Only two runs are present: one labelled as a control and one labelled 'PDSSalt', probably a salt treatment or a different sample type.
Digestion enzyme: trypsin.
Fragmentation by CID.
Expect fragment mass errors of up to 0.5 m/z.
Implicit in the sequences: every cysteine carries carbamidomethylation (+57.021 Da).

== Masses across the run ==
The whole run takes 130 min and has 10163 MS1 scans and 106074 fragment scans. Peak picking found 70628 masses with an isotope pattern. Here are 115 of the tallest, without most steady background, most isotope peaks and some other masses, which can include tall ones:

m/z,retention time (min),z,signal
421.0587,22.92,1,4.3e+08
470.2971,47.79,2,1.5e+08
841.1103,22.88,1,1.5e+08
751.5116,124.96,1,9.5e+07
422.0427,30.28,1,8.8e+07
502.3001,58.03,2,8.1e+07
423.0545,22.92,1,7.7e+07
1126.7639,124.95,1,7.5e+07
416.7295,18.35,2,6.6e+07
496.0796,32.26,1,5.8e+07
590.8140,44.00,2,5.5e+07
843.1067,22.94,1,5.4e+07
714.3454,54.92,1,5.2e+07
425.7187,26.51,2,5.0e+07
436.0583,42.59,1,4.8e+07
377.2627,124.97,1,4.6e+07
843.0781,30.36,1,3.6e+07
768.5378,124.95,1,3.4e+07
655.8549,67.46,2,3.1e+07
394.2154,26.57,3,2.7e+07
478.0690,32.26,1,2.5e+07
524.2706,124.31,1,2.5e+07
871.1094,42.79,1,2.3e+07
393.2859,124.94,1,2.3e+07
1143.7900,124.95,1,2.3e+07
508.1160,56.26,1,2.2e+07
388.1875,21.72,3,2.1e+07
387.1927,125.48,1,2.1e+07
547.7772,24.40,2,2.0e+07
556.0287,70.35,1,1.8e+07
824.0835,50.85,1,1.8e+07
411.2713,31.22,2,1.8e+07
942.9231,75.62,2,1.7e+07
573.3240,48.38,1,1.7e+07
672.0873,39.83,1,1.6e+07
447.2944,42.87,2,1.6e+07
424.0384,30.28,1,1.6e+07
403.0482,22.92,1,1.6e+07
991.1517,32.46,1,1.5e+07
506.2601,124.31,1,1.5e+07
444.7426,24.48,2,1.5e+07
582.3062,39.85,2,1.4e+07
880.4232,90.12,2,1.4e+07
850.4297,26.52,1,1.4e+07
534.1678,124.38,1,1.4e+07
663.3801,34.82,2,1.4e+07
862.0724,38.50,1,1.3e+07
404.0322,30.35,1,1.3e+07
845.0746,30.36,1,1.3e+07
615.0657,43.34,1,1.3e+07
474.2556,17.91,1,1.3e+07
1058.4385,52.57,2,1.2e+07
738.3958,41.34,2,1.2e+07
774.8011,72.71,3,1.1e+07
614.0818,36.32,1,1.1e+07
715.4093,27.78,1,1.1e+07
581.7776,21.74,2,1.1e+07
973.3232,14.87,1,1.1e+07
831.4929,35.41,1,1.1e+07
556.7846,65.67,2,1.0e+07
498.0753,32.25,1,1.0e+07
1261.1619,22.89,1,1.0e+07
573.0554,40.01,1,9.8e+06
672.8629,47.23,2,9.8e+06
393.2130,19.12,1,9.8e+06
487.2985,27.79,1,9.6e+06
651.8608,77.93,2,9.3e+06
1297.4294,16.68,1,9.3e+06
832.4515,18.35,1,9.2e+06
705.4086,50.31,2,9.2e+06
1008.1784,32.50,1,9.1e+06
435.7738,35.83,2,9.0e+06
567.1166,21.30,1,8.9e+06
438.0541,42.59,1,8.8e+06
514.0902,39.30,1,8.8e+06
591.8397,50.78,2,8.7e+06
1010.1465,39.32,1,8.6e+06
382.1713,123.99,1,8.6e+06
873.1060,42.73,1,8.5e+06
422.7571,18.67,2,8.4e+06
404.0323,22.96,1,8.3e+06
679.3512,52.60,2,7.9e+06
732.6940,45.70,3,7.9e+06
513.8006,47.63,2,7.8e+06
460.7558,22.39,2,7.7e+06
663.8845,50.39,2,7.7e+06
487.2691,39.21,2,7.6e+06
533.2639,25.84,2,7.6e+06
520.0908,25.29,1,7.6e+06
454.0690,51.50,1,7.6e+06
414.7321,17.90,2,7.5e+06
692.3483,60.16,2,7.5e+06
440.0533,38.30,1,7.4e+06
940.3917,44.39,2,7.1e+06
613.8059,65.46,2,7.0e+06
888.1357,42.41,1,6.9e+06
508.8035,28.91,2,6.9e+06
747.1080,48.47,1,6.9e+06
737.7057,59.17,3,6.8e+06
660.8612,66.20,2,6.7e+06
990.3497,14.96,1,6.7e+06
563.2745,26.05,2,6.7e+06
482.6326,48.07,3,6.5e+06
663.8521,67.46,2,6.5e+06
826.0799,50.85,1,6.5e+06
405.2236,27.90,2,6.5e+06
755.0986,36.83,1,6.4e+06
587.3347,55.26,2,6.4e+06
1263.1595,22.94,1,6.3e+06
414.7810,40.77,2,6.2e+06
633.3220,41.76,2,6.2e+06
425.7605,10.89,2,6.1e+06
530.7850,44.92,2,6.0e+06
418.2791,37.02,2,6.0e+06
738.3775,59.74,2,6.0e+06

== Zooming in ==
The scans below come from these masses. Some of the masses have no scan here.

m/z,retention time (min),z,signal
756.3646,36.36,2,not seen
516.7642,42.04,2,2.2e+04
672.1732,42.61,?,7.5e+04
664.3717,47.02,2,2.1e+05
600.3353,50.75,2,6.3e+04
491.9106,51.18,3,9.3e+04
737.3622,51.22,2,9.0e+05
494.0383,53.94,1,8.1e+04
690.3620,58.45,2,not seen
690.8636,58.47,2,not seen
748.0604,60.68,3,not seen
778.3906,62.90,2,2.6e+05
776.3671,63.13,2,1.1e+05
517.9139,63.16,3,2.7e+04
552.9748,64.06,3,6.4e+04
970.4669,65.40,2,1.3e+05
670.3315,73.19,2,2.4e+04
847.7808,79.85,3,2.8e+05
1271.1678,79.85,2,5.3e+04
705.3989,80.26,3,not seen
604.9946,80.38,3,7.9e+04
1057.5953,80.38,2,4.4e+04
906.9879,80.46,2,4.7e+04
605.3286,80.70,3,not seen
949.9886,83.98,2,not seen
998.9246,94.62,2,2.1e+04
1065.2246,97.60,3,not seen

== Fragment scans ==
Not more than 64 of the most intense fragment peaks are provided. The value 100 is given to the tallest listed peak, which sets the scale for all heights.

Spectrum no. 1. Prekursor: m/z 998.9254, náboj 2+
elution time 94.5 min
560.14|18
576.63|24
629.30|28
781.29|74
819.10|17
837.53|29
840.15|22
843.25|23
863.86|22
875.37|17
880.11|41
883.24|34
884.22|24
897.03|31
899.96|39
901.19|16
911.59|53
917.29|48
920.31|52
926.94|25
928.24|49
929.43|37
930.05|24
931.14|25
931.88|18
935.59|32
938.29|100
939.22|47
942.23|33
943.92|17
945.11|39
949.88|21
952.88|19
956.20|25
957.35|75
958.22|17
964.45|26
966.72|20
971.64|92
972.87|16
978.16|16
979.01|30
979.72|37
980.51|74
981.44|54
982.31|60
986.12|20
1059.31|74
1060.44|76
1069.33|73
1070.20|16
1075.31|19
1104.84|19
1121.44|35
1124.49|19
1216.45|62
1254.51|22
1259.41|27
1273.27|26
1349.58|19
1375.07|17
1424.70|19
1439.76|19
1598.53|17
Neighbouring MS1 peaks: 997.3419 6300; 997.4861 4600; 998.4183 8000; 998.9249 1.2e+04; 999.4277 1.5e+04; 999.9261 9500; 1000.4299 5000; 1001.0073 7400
Interpreted peaks: 781.29 [y7], 928.24 [y8 +F], 1059.31 [y9 +M], 1259.41 [y11 +SI], 938.29 [b9], 1069.33 [b10 +M], 1216.45 [b11 +F], 1598.53 [b15], 920.31 [b9-H2O], 929.43 [y8 M+1], 939.22 [b9 M+1], 1070.20 [b10 M+1]
Putative peptide: FGGDTPYSIMFGPDICGY, probability 90%

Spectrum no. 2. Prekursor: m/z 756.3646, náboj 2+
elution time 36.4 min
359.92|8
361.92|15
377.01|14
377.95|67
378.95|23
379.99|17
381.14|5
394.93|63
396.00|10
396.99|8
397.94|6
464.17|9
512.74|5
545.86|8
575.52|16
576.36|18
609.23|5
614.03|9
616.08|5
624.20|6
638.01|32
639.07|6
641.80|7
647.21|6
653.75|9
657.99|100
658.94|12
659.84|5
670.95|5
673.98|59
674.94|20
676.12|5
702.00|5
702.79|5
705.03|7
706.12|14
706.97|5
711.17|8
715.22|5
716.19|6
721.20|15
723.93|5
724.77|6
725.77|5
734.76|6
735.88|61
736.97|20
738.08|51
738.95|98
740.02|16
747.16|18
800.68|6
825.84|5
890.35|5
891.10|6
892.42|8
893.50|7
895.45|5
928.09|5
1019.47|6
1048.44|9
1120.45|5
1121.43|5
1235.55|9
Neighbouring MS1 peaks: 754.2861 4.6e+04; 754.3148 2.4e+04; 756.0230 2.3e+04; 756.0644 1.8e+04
Interpreted peaks: 464.17 [y4], 890.35 [y8], 1019.47 [y9 +E], 1120.45 [y10 +T], 1235.55 [y11 +D], 1048.44 [b9], 747.16 [precursor-H2O++]
Putative peptide: LYDTENNVVTESK, probability 90%

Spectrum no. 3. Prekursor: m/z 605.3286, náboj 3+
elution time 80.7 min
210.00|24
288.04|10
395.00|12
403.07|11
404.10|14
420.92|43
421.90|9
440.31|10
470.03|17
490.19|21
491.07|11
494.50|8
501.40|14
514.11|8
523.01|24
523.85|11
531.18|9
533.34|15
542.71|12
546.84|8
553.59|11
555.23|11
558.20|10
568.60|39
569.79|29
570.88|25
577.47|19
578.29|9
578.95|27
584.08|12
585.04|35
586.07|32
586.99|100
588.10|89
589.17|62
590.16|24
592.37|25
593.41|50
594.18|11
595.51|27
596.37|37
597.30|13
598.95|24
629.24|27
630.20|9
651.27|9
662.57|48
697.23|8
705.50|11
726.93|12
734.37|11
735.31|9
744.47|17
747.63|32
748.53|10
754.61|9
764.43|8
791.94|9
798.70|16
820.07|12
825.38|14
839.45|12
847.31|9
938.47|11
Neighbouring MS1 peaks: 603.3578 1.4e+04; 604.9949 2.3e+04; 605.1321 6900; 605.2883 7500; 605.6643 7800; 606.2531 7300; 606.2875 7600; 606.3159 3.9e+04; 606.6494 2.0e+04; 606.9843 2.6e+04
Interpreted peaks: 288.04 [y2 +LR], 403.07 [y3 +D], 490.19 [y4 +S], 747.63 [y7 +SAV], 595.51 [b6], 825.38 [b8 +TE], 938.47 [b9 +I], 470.03 [b9++], 662.57 [b13++], 820.07 [b16++ +SDL], 568.60 [b11-H2O++], 577.47 [b11++ or b6-H2O], 748.53 [y7 M+1]
Putative peptide: VPAEVVTEIQSAVSDLR isolated at M+1, probability 99%

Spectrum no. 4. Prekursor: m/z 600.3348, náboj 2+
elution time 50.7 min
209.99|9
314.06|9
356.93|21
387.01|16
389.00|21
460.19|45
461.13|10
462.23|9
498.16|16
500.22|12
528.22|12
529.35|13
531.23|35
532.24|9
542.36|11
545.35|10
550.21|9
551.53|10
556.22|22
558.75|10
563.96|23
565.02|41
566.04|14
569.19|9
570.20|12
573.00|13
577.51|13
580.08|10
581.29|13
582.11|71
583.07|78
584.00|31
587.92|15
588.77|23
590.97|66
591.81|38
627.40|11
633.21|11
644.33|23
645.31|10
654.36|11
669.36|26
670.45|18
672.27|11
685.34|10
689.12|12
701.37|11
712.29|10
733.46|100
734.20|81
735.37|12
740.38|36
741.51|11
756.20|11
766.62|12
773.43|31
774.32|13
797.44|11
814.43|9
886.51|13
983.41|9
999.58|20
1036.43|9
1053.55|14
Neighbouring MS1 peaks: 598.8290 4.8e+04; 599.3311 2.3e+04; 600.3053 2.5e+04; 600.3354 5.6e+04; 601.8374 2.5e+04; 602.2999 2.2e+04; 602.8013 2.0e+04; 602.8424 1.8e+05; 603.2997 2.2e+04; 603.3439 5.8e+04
Interpreted peaks: 460.19 [y5], 531.23 [y6 +A], 644.33 [y7 +L], 773.43 [y8 +E], 886.51 [y9 +L], 999.58 [y10 +L], 500.22 [y10++], 565.02 [y11++ +E], 314.06 [b3 +AEL], 556.22 [b5 +LE], 669.36 [b6 +L], 740.38 [b7 +A], 797.44 [b8 +G], 1053.55 [b11 +NAA], 528.22 [a5], 590.97 [precursor-H2O++], 461.13 [y5 M+1], 532.24 [y6 M+1], 645.31 [y7 M+1], 741.51 [b7 M+1], 774.32 [y8 M+1]
Putative peptide: AELLELAGNAAK, probability 50%; else AEILELAGNAAK, probability 50%
The sequence fits with Ile and with Leu.

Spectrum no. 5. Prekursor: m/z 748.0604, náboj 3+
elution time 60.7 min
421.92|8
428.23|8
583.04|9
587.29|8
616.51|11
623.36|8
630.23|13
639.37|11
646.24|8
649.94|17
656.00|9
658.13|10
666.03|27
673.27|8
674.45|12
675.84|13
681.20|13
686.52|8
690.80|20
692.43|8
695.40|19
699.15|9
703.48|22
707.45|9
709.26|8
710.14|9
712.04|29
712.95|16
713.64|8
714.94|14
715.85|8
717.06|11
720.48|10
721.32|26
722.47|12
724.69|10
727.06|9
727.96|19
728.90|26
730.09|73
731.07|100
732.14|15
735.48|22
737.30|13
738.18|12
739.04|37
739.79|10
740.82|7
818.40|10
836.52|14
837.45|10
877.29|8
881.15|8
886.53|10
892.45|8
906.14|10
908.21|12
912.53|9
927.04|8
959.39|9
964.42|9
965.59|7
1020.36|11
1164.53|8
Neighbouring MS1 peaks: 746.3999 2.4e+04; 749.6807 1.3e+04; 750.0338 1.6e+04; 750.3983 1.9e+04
Interpreted peaks: 428.23 [y4], 673.27 [y7 +SGT], 836.52 [y8 +Y], 886.53 [y17++], 721.32 [b6], 818.40 [y8-H2O], 583.04 [y11++ or b11++], 639.37 [y12++ or b12++], 703.48 [b13++ or b6-H2O], 964.42 [y9 or b9], 722.47 [b6 M+1], 837.45 [y8 M+1]
Putative peptide: VLWANHGDAISIQYSGTPALK isolated at M+1, probability 99%

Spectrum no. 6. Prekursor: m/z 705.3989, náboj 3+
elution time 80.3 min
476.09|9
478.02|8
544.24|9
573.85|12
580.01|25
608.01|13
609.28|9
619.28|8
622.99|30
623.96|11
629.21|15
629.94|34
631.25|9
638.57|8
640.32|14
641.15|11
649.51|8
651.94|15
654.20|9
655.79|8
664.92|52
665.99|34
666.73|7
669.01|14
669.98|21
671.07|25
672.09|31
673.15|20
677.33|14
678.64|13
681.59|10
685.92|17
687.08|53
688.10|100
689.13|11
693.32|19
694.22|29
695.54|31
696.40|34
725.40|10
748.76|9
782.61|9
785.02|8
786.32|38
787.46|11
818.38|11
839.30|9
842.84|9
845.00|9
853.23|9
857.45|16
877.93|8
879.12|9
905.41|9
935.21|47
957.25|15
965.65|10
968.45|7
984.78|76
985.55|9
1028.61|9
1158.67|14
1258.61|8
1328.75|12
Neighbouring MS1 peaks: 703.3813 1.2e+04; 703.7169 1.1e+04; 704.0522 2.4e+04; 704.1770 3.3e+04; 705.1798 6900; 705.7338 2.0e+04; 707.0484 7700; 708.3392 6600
Interpreted peaks: 672.09 [y6], 786.32 [y7 +N], 857.45 [y8 +A], 965.65 [y20++], 544.24 [b12++], 1158.67 [b13 +A], 580.01 [b13++], 629.21 [b14++ +V], 1328.75 [b15 +A], 664.92 [b15++], 935.21 [b20++], 984.78 [b21++ +V], 839.30 [y8-H2O], 787.46 [y7 M+1]
Putative peptide: IAAGFTTGALAIAVANPTDLVK, probability 60%

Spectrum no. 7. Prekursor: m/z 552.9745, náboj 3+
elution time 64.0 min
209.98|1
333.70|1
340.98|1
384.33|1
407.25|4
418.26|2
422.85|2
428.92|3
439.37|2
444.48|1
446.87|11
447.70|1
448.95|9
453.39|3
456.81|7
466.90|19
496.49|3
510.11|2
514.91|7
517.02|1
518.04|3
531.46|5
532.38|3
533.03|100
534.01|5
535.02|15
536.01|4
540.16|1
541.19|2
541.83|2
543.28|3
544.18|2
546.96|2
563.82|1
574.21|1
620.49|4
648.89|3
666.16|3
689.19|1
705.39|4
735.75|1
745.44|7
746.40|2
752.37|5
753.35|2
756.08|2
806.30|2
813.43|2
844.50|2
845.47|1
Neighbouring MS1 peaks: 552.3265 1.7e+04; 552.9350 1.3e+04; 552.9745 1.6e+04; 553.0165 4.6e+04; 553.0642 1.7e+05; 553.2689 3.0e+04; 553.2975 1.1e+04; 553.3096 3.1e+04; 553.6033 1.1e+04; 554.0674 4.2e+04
Interpreted peaks: 418.26 [y4], 531.46 [y5 +I], 745.44 [y7 +DV], 844.50 [y8 +V], 496.49 [y9++ +F], 813.43 [b7], 407.25 [b7++], 456.81 [b8++ +V], 620.49 [b11++ +DVI], 648.89 [b12++ +G], 705.39 [b13++ +I], 756.08 [b14++ +T], 746.40 [y7 M+1], 845.47 [y8 M+1]
Putative peptide: HFVPGQFVDVIGITK, probability 99%

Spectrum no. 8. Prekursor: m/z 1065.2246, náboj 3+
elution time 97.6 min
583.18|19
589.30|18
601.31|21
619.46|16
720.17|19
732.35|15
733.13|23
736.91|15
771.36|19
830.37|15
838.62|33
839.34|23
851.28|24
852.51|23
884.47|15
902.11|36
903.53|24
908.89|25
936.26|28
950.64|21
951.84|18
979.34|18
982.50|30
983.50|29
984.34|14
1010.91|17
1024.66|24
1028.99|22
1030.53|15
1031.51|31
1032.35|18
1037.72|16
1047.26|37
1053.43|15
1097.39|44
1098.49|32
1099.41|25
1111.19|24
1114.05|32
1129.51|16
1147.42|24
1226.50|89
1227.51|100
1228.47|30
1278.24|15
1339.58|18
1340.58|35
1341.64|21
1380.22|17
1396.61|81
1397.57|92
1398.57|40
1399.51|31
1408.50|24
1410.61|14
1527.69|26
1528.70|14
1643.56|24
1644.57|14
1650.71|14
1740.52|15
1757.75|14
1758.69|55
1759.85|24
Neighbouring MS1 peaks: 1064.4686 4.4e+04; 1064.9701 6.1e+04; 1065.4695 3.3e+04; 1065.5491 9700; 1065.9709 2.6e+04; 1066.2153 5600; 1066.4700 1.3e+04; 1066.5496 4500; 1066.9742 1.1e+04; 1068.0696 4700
Interpreted peaks: nothing assigned
Putative peptide: unknown

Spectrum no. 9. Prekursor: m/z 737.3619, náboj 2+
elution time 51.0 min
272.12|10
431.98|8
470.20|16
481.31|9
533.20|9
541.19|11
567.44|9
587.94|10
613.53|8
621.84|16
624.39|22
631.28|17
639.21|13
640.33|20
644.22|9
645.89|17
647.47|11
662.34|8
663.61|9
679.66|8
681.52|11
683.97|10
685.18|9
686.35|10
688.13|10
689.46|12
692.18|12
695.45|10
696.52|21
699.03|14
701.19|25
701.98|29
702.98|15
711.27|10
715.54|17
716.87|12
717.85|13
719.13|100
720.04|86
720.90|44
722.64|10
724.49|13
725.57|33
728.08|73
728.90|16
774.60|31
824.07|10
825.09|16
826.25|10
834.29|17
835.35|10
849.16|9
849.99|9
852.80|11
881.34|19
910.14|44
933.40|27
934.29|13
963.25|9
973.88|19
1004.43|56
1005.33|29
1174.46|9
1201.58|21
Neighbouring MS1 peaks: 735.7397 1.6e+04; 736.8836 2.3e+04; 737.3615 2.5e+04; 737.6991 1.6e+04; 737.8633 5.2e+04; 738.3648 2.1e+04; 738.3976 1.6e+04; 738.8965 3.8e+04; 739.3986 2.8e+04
Interpreted peaks: 533.20 [y5], 719.13 [y7 +DA], 834.29 [y8 +D], 933.40 [y9 +V], 1004.43 [y10 +A], 1174.46 [y12 +GI], 587.94 [y12++], 701.98 [y14++ +DI], 470.20 [b5], 541.19 [b6 +A], 640.33 [b7 +V], 272.12 [a3], 728.08 [precursor-H2O++], 835.35 [y8 M+1], 934.29 [y9 M+1], 1005.33 [y10 M+1]
Putative peptide: ADIGIAVDDATDAAR, probability 99%

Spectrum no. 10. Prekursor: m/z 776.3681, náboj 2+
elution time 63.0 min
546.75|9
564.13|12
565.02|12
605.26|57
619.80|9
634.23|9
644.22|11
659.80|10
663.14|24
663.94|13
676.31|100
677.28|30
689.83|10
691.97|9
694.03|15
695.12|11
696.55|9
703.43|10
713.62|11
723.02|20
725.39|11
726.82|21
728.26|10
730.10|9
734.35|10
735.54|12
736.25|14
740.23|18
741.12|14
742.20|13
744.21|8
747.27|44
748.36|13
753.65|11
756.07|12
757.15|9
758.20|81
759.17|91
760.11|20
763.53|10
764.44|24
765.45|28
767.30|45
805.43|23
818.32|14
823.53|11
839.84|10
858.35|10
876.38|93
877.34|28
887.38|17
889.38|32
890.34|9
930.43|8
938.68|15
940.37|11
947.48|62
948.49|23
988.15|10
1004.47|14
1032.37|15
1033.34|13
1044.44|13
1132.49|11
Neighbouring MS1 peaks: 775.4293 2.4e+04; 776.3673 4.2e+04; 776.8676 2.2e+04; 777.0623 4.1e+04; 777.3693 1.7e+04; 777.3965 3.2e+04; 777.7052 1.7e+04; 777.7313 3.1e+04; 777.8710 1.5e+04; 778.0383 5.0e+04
Interpreted peaks: 605.26 [y8], 676.31 [y9 +A], 747.27 [y10 +A], 818.32 [y11 +A], 889.38 [y12 +A], 564.13 [b5], 734.35 [b7 +VA], 805.43 [b8 +A], 876.38 [b9 +A], 947.48 [b10 +A], 1004.47 [b11 +G], 1132.49 [b13 +GA], 858.35 [b9-H2O], 767.30 [precursor-H2O++], 677.28 [y9 M+1], 748.36 [y10 M+1], 877.34 [b9 M+1], 890.34 [y12 M+1], 948.49 [b10 M+1]
Putative peptide: FTAEDVAAAAGGATATGA, probability 90%

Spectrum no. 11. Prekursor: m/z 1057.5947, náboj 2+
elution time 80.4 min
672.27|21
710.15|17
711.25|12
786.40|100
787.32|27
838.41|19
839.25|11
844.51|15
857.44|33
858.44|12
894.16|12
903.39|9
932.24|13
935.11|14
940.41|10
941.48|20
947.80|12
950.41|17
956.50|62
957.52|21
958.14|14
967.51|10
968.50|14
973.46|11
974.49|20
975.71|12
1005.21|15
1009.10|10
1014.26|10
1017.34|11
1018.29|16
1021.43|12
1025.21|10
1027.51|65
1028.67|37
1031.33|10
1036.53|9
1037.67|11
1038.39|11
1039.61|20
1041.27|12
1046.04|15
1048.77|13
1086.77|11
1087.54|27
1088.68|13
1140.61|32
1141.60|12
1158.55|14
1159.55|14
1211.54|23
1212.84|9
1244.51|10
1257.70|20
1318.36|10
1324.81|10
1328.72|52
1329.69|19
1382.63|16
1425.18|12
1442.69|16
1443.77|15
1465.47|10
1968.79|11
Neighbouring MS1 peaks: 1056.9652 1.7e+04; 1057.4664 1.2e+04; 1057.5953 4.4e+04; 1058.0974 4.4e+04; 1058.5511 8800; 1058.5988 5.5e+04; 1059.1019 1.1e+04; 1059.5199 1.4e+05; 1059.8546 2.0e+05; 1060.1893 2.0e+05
Interpreted peaks: 672.27 [y6], 786.40 [y7 +N], 857.44 [y8 +A], 956.50 [y9 +V], 1027.51 [y10 +A], 1140.61 [y11 +I], 1211.54 [y12 +A], 1324.81 [y13 +L], 903.39 [b10], 974.49 [b11 +A], 1087.54 [b12 +I], 1158.55 [b13 +A], 1257.70 [b14 +V], 1328.72 [b15 +A], 1442.69 [b16 +N], 1048.77 [precursor-H2O++], 787.32 [y7 M+1], 858.44 [y8 M+1], 957.52 [y9 M+1], 1028.67 [y10 M+1], 1088.68 [b12 M+1], 1141.60 [y11 M+1], 1329.69 [b15 M+1], 1443.77 [b16 M+1]
Putative peptide: IAAGFTTGALAIAVANPTDLVK, probability 90%

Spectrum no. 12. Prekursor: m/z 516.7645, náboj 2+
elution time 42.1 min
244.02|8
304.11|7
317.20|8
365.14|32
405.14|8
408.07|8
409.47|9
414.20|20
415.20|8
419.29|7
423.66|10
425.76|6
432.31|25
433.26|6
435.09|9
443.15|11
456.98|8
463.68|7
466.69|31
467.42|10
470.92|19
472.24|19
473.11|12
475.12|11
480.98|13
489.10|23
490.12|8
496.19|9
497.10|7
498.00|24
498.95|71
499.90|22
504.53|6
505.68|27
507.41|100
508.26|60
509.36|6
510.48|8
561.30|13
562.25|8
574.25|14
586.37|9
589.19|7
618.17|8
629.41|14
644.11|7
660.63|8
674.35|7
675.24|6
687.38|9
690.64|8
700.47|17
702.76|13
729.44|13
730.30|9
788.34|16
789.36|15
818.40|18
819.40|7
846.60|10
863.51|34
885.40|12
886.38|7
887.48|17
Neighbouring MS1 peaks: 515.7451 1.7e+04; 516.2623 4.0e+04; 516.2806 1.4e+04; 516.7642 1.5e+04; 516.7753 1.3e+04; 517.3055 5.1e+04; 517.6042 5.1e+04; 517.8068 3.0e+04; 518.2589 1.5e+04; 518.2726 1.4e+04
Interpreted peaks: 317.20 [y3 +GIK], 414.20 [y4 +P], 561.30 [y5 +M(ox)], 674.35 [y6 +I], 788.34 [y7 +N], 244.02 [b2 +DQ], 618.17 [b5 +NIM(ox)], 885.40 [b8 +PGI], 507.41 [precursor-H2O++], 886.38 [b8 M+1]
Putative peptide: DQNIM(ox)PGIK isolated at M+1, probability 85%

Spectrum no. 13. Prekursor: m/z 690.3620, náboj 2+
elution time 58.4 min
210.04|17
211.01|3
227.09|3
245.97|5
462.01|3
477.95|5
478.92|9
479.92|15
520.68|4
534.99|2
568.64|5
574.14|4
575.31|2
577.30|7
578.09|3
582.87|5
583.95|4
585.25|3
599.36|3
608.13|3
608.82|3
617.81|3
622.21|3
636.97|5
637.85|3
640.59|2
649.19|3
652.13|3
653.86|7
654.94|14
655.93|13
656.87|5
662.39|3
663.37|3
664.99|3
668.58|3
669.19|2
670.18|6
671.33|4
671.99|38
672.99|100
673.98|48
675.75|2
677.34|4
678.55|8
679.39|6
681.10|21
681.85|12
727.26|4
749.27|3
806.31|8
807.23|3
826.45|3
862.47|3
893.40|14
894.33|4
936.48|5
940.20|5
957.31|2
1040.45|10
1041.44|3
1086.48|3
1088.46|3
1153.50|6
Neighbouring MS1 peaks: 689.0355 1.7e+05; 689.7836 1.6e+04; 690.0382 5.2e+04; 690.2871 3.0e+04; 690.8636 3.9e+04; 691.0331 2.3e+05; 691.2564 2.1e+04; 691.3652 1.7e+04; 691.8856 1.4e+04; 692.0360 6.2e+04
Interpreted peaks: 662.39 [y6], 749.27 [y7 +S], 806.31 [y8 +G], 893.40 [y9 +S], 1040.45 [y10 +F], 1153.50 [y11 +L], 227.09 [b2 +LL], 210.04 [b2-NH3], 1088.46 [b11-H2O], 681.10 [precursor-H2O++], 807.23 [y8 M+1], 894.33 [y9 M+1], 1041.44 [y10 M+1]
Putative peptide: LLLFSGSDDGTVR, probability 80%

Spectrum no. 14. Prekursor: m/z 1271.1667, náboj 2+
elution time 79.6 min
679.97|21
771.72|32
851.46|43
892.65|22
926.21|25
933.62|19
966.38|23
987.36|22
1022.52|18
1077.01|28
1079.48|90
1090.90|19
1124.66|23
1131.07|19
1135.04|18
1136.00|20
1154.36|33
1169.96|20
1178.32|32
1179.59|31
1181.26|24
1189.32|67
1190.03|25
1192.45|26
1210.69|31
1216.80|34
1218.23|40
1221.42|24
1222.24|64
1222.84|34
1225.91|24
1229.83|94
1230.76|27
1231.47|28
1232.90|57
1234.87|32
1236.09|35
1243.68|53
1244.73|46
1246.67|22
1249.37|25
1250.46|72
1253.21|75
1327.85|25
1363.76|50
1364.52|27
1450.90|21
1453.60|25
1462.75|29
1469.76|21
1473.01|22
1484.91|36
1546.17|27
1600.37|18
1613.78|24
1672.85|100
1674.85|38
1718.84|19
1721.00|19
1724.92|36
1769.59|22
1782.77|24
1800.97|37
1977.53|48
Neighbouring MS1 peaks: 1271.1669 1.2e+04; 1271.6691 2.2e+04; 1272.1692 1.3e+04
Interpreted peaks: 851.46 [y7], 1249.37 [y11], 1672.85 [y15], 1800.97 [y16 +Q], 1236.09 [y23++], 1231.47 [y11-H2O], 966.38 [y8 or b10], 1079.48 [y9 or b11], 1363.76 [y12 or b14], 1462.75 [y13 or b15]
Putative peptide: AAVSGLQNQPIVNAVIDGDDIIYR, probability 99%

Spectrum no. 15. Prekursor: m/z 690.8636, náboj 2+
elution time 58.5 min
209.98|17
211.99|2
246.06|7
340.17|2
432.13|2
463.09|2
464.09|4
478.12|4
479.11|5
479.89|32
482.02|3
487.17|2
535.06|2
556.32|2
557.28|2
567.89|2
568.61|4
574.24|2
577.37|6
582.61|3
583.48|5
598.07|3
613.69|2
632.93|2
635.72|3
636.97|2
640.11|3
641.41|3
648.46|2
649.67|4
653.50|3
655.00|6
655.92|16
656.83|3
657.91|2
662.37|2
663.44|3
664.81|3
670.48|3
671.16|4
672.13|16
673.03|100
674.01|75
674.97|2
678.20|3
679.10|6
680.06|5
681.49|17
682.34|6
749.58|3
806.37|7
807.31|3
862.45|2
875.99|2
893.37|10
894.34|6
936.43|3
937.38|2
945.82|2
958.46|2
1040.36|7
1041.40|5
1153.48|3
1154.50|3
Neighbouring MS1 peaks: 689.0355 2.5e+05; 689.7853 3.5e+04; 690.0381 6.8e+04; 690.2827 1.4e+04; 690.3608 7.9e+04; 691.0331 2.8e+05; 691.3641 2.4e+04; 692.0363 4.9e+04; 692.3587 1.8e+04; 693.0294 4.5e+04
Interpreted peaks: 432.13 [y4], 662.37 [y6 +DD], 806.37 [y8 +GS], 893.37 [y9 +S], 1040.36 [y10 +F], 1153.48 [y11 +L], 340.17 [b3 +LLL], 487.17 [b4 +F], 574.24 [b5 +S], 556.32 [b5-H2O], 681.49 [precursor-H2O++], 807.31 [y8 M+1], 894.34 [y9 M+1], 1041.40 [y10 M+1]
Putative peptide: LLLFSGSDDGTVR isolated at M+1, probability 90%

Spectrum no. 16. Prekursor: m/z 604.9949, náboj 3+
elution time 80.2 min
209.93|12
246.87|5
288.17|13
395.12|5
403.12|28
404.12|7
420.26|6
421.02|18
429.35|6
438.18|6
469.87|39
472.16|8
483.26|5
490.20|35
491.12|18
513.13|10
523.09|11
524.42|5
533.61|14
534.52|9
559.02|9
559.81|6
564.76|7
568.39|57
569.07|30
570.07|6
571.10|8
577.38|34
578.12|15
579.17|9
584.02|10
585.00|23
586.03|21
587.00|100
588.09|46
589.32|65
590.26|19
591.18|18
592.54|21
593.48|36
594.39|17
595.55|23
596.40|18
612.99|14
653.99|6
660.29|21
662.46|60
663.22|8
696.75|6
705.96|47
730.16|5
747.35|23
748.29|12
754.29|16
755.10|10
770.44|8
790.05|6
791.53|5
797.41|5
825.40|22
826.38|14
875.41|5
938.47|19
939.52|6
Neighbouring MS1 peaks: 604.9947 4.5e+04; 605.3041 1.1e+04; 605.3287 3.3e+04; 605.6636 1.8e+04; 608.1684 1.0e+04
Interpreted peaks: 288.17 [y2 +LR], 403.12 [y3 +D], 490.20 [y4 +S], 589.32 [y5 +V], 660.29 [y6 +A], 747.35 [y7 +S], 875.41 [y8 +Q], 438.18 [y8++], 825.40 [b8], 938.47 [b9 +I], 469.87 [b9++], 577.38 [b11++ +QS], 612.99 [b12++ +A], 662.46 [b13++ +V], 705.96 [b14++ +S], 472.16 [y4-H2O], 429.35 [y8-H2O++], 568.39 [b11-H2O++], 404.12 [y3 M+1], 590.26 [y5 M+1], 748.29 [y7 M+1], 826.38 [b8 M+1], 939.52 [b9 M+1]
Putative peptide: VPAEVVTEIQSAVSDLR, probability 99%

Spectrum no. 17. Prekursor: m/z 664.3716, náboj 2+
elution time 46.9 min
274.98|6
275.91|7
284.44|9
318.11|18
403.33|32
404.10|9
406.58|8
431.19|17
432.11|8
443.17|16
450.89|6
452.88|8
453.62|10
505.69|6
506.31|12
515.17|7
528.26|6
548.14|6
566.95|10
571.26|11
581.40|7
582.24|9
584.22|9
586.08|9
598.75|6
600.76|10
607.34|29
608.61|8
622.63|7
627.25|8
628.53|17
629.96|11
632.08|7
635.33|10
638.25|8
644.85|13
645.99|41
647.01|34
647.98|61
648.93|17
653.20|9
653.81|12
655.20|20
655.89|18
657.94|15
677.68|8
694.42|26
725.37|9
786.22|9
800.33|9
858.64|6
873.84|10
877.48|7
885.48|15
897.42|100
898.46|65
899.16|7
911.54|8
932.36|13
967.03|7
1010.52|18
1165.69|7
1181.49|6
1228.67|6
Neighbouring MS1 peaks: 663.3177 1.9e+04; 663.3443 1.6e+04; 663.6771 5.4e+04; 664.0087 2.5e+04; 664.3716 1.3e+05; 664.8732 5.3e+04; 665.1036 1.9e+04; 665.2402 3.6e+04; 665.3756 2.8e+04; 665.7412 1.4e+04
Interpreted peaks: 274.98 [y2 +QK], 443.17 [y4 +PA], 571.26 [y5 +Q], 800.33 [y7 +TQ], 897.42 [y8 +P], 1010.52 [y9 +L], 505.69 [y9++], 318.11 [b3 +FGL], 431.19 [b4 +L], 528.26 [b5 +P], 885.48 [b8 +TQQ], 1181.49 [b11 +PAQ], 655.20 [precursor-H2O++], 898.46 [y8 M+1]
Putative peptide: FGLLPTQQPAQK, probability 99%

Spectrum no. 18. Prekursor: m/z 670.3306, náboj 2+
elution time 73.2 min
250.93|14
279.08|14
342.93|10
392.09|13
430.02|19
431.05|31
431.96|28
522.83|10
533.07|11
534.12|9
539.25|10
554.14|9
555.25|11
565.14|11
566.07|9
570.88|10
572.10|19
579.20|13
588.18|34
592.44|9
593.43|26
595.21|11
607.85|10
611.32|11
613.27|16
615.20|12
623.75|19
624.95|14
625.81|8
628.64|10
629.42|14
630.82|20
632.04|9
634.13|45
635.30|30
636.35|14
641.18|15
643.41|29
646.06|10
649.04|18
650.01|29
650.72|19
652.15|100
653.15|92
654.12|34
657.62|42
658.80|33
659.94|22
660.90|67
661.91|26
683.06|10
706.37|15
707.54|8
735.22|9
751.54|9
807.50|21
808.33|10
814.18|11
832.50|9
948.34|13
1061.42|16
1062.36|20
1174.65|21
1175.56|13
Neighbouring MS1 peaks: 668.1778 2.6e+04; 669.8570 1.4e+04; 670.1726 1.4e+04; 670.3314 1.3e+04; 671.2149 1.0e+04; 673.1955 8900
Interpreted peaks: 279.08 [y2 +IM(ox)], 392.09 [y3 +I], 706.37 [y6 +SQV], 807.50 [y7 +T], 533.07 [b5], 634.13 [b6 +T], 948.34 [b9 +SQV], 1061.42 [b10 +I], 1174.65 [b11 +I], 660.90 [precursor-H2O++], 707.54 [y6 M+1], 808.33 [y7 M+1], 1175.56 [b11 M+1]
Putative peptide: EAANFTSQVIIM(ox), probability 25%

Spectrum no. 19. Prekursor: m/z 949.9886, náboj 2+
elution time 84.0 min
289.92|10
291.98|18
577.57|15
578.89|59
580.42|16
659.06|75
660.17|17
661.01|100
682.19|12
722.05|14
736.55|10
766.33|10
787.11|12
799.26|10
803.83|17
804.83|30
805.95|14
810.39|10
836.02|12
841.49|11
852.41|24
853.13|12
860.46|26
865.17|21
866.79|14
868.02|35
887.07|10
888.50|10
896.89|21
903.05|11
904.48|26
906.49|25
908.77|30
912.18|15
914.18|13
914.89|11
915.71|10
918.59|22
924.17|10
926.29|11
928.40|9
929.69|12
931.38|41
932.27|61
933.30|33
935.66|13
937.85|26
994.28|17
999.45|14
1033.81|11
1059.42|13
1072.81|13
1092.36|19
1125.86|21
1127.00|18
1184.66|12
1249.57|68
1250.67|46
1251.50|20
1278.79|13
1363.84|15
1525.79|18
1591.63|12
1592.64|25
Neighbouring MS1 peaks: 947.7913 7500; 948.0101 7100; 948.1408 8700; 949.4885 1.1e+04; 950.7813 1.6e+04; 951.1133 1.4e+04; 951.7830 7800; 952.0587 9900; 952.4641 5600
Interpreted peaks: 994.28 [y7], 1249.57 [y10 +PGT], 1525.79 [y12 +YL], 904.48 [b9], 1592.64 [b14-H2O], 1250.67 [y10 M+1]
Putative peptide: SVSVYLPGTELWYDLR isolated at M+1, probability 40%

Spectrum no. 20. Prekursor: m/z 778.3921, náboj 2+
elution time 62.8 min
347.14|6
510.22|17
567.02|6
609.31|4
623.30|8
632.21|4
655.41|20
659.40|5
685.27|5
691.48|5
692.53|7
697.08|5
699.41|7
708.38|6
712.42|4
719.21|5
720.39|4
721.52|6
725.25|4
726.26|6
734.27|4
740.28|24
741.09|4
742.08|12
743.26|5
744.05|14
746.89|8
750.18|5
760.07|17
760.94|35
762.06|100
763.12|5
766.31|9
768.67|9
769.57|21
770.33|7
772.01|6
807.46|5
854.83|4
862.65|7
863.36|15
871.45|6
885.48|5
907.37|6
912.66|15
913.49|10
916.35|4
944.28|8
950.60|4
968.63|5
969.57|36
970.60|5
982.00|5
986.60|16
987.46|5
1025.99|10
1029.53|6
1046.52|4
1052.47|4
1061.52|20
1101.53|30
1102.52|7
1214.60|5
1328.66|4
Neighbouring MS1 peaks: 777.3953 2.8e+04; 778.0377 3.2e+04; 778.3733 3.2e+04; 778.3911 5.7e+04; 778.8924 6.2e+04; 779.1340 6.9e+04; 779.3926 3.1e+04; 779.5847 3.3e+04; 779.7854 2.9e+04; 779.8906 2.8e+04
Interpreted peaks: 347.14 [y3 +ATR], 510.22 [y4 +Y], 623.30 [y5 +L], 871.45 [y7 +TF], 986.60 [y8 +D], 1101.53 [y9 +D], 1214.60 [y10 +L], 1328.66 [y11 +N], 685.27 [b6], 1046.52 [b9 +TFL], 916.35 [b8-NH3], 1029.53 [b9-NH3], 769.57 [precursor-H2O++], 987.46 [y8 M+1], 1102.52 [y9 M+1]
Putative peptide: LNNLDDTFLYATR, probability 99%

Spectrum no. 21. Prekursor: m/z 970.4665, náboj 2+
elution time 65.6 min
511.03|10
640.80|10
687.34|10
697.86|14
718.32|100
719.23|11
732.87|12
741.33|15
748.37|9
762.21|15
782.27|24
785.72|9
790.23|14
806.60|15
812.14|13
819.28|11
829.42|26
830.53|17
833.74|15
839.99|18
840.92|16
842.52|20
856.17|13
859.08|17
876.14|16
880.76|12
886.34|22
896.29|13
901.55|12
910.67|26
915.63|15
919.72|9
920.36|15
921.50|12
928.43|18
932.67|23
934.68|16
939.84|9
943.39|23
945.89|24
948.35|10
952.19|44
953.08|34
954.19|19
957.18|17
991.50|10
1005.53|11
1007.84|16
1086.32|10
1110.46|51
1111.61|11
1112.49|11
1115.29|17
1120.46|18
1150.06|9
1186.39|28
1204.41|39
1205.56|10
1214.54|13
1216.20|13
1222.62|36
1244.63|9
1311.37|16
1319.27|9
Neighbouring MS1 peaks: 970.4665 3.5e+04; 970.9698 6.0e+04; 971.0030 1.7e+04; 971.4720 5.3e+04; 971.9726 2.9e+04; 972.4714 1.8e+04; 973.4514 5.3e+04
Interpreted peaks: 718.32 [y6], 1110.46 [y10], 1222.62 [b13], 719.23 [y6 M+1], 1111.61 [y10 M+1]
Putative peptide: VSAGDSITVSSFAPPDDFK, probability 60%

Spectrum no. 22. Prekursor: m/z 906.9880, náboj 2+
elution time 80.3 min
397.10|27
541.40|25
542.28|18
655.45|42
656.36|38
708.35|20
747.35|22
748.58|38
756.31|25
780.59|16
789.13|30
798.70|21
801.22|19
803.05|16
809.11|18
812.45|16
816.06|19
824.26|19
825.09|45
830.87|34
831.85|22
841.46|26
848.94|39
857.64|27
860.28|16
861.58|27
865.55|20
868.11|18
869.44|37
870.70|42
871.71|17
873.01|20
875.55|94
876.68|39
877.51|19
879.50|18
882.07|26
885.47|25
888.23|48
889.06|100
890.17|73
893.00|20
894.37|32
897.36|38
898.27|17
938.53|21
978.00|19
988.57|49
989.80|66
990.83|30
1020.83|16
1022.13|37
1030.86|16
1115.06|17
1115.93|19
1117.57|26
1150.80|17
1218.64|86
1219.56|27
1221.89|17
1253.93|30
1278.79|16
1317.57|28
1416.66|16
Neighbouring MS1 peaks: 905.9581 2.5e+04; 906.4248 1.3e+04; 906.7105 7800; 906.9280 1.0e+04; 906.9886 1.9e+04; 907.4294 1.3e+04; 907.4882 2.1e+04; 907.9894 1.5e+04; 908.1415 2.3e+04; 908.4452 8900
Same neutral mass as scan 16, at another charge and at about the same time. Recurring here: that scan's b9, y7 and y8.
Interpreted peaks: 747.35 [y7], 875.55 [y8 +Q], 988.57 [y9 +I], 1117.57 [y10 +E], 1218.64 [y11 +T], 1317.57 [y12 +V], 1416.66 [y13 +V], 809.11 [y15++ +AE], 857.64 [y16++ +P], 397.10 [b4], 938.53 [b9], 876.68 [y8 M+1], 1219.56 [y11 M+1]
Putative peptide: VPAEVVTEIQSAVSDLR, probability 99%

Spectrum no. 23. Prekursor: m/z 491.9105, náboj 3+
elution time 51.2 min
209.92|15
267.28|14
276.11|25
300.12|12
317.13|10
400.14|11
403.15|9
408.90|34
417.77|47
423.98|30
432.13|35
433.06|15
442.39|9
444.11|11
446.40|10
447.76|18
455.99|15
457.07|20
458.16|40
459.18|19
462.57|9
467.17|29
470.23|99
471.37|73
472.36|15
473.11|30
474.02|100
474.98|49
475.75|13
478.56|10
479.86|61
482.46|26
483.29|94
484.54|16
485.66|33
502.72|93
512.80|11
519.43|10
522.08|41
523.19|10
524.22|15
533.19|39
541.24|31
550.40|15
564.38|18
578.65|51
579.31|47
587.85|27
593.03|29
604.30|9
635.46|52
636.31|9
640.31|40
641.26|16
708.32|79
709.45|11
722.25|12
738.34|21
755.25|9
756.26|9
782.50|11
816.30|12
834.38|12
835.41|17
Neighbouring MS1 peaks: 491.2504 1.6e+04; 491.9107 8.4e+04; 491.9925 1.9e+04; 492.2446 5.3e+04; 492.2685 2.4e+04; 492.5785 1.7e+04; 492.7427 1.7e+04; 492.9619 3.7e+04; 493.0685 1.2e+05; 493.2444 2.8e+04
The same neutral mass as scan 9, at another charge and at about the same time. Recurring here: scan 9's b5, b6, b7, y5, y8 and y12++.
Interpreted peaks: 317.13 [y3 +AAR], 432.13 [y4 +D], 533.19 [y5 +T], 267.28 [y5++], 604.30 [y6 +A], 834.38 [y8 +DD], 417.77 [y8++], 467.17 [y9++ +V], 502.72 [y10++ +A], 587.85 [y12++ +GI], 300.12 [b3 +ADI], 470.23 [b5 +GI], 541.24 [b6 +A], 640.31 [b7 +V], 755.25 [b8 +D], 522.08 [b11++ +DAT], 579.31 [b12++ +D], 512.80 [b11-H2O++], 641.26 [b7 M+1]
Putative peptide: ADIGIAVDDATDAAR, probability 99%

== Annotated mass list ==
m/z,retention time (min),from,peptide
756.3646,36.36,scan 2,LYDTENNVVTESK
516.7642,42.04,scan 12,DQNIM(ox)PGIK isolated at M+1
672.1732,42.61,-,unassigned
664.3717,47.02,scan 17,FGLLPTQQPAQK
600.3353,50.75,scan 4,AELLELAGNAAK (I or L uncertain)
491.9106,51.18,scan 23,ADIGIAVDDATDAAR
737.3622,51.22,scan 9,ADIGIAVDDATDAAR
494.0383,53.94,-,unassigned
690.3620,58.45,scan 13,LLLFSGSDDGTVR (uncertain)
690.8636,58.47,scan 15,LLLFSGSDDGTVR isolated at M+1
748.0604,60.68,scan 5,VLWANHGDAISIQYSGTPALK isolated at M+1
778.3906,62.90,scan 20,LNNLDDTFLYATR
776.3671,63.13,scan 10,FTAEDVAAAAGGATATGA
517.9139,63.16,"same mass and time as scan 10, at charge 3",FTAEDVAAAAGGATATGA
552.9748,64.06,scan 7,HFVPGQFVDVIGITK
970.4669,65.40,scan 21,VSAGDSITVSSFAPPDDFK (uncertain)
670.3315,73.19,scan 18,EAANFTSQVIIM(ox) (only a guess)
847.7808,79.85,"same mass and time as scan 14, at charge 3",AAVSGLQNQPIVNAVIDGDDIIYR
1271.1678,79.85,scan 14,AAVSGLQNQPIVNAVIDGDDIIYR
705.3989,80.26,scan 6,IAAGFTTGALAIAVANPTDLVK (uncertain)
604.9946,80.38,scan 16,VPAEVVTEIQSAVSDLR
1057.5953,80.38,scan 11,IAAGFTTGALAIAVANPTDLVK
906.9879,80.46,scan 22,VPAEVVTEIQSAVSDLR
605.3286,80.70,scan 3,VPAEVVTEIQSAVSDLR isolated at M+1
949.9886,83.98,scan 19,SVSVYLPGTELWYDLR isolated at M+1 (only a guess)
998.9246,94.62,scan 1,FGGDTPYSIMFGPDICGY
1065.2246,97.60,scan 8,unassigned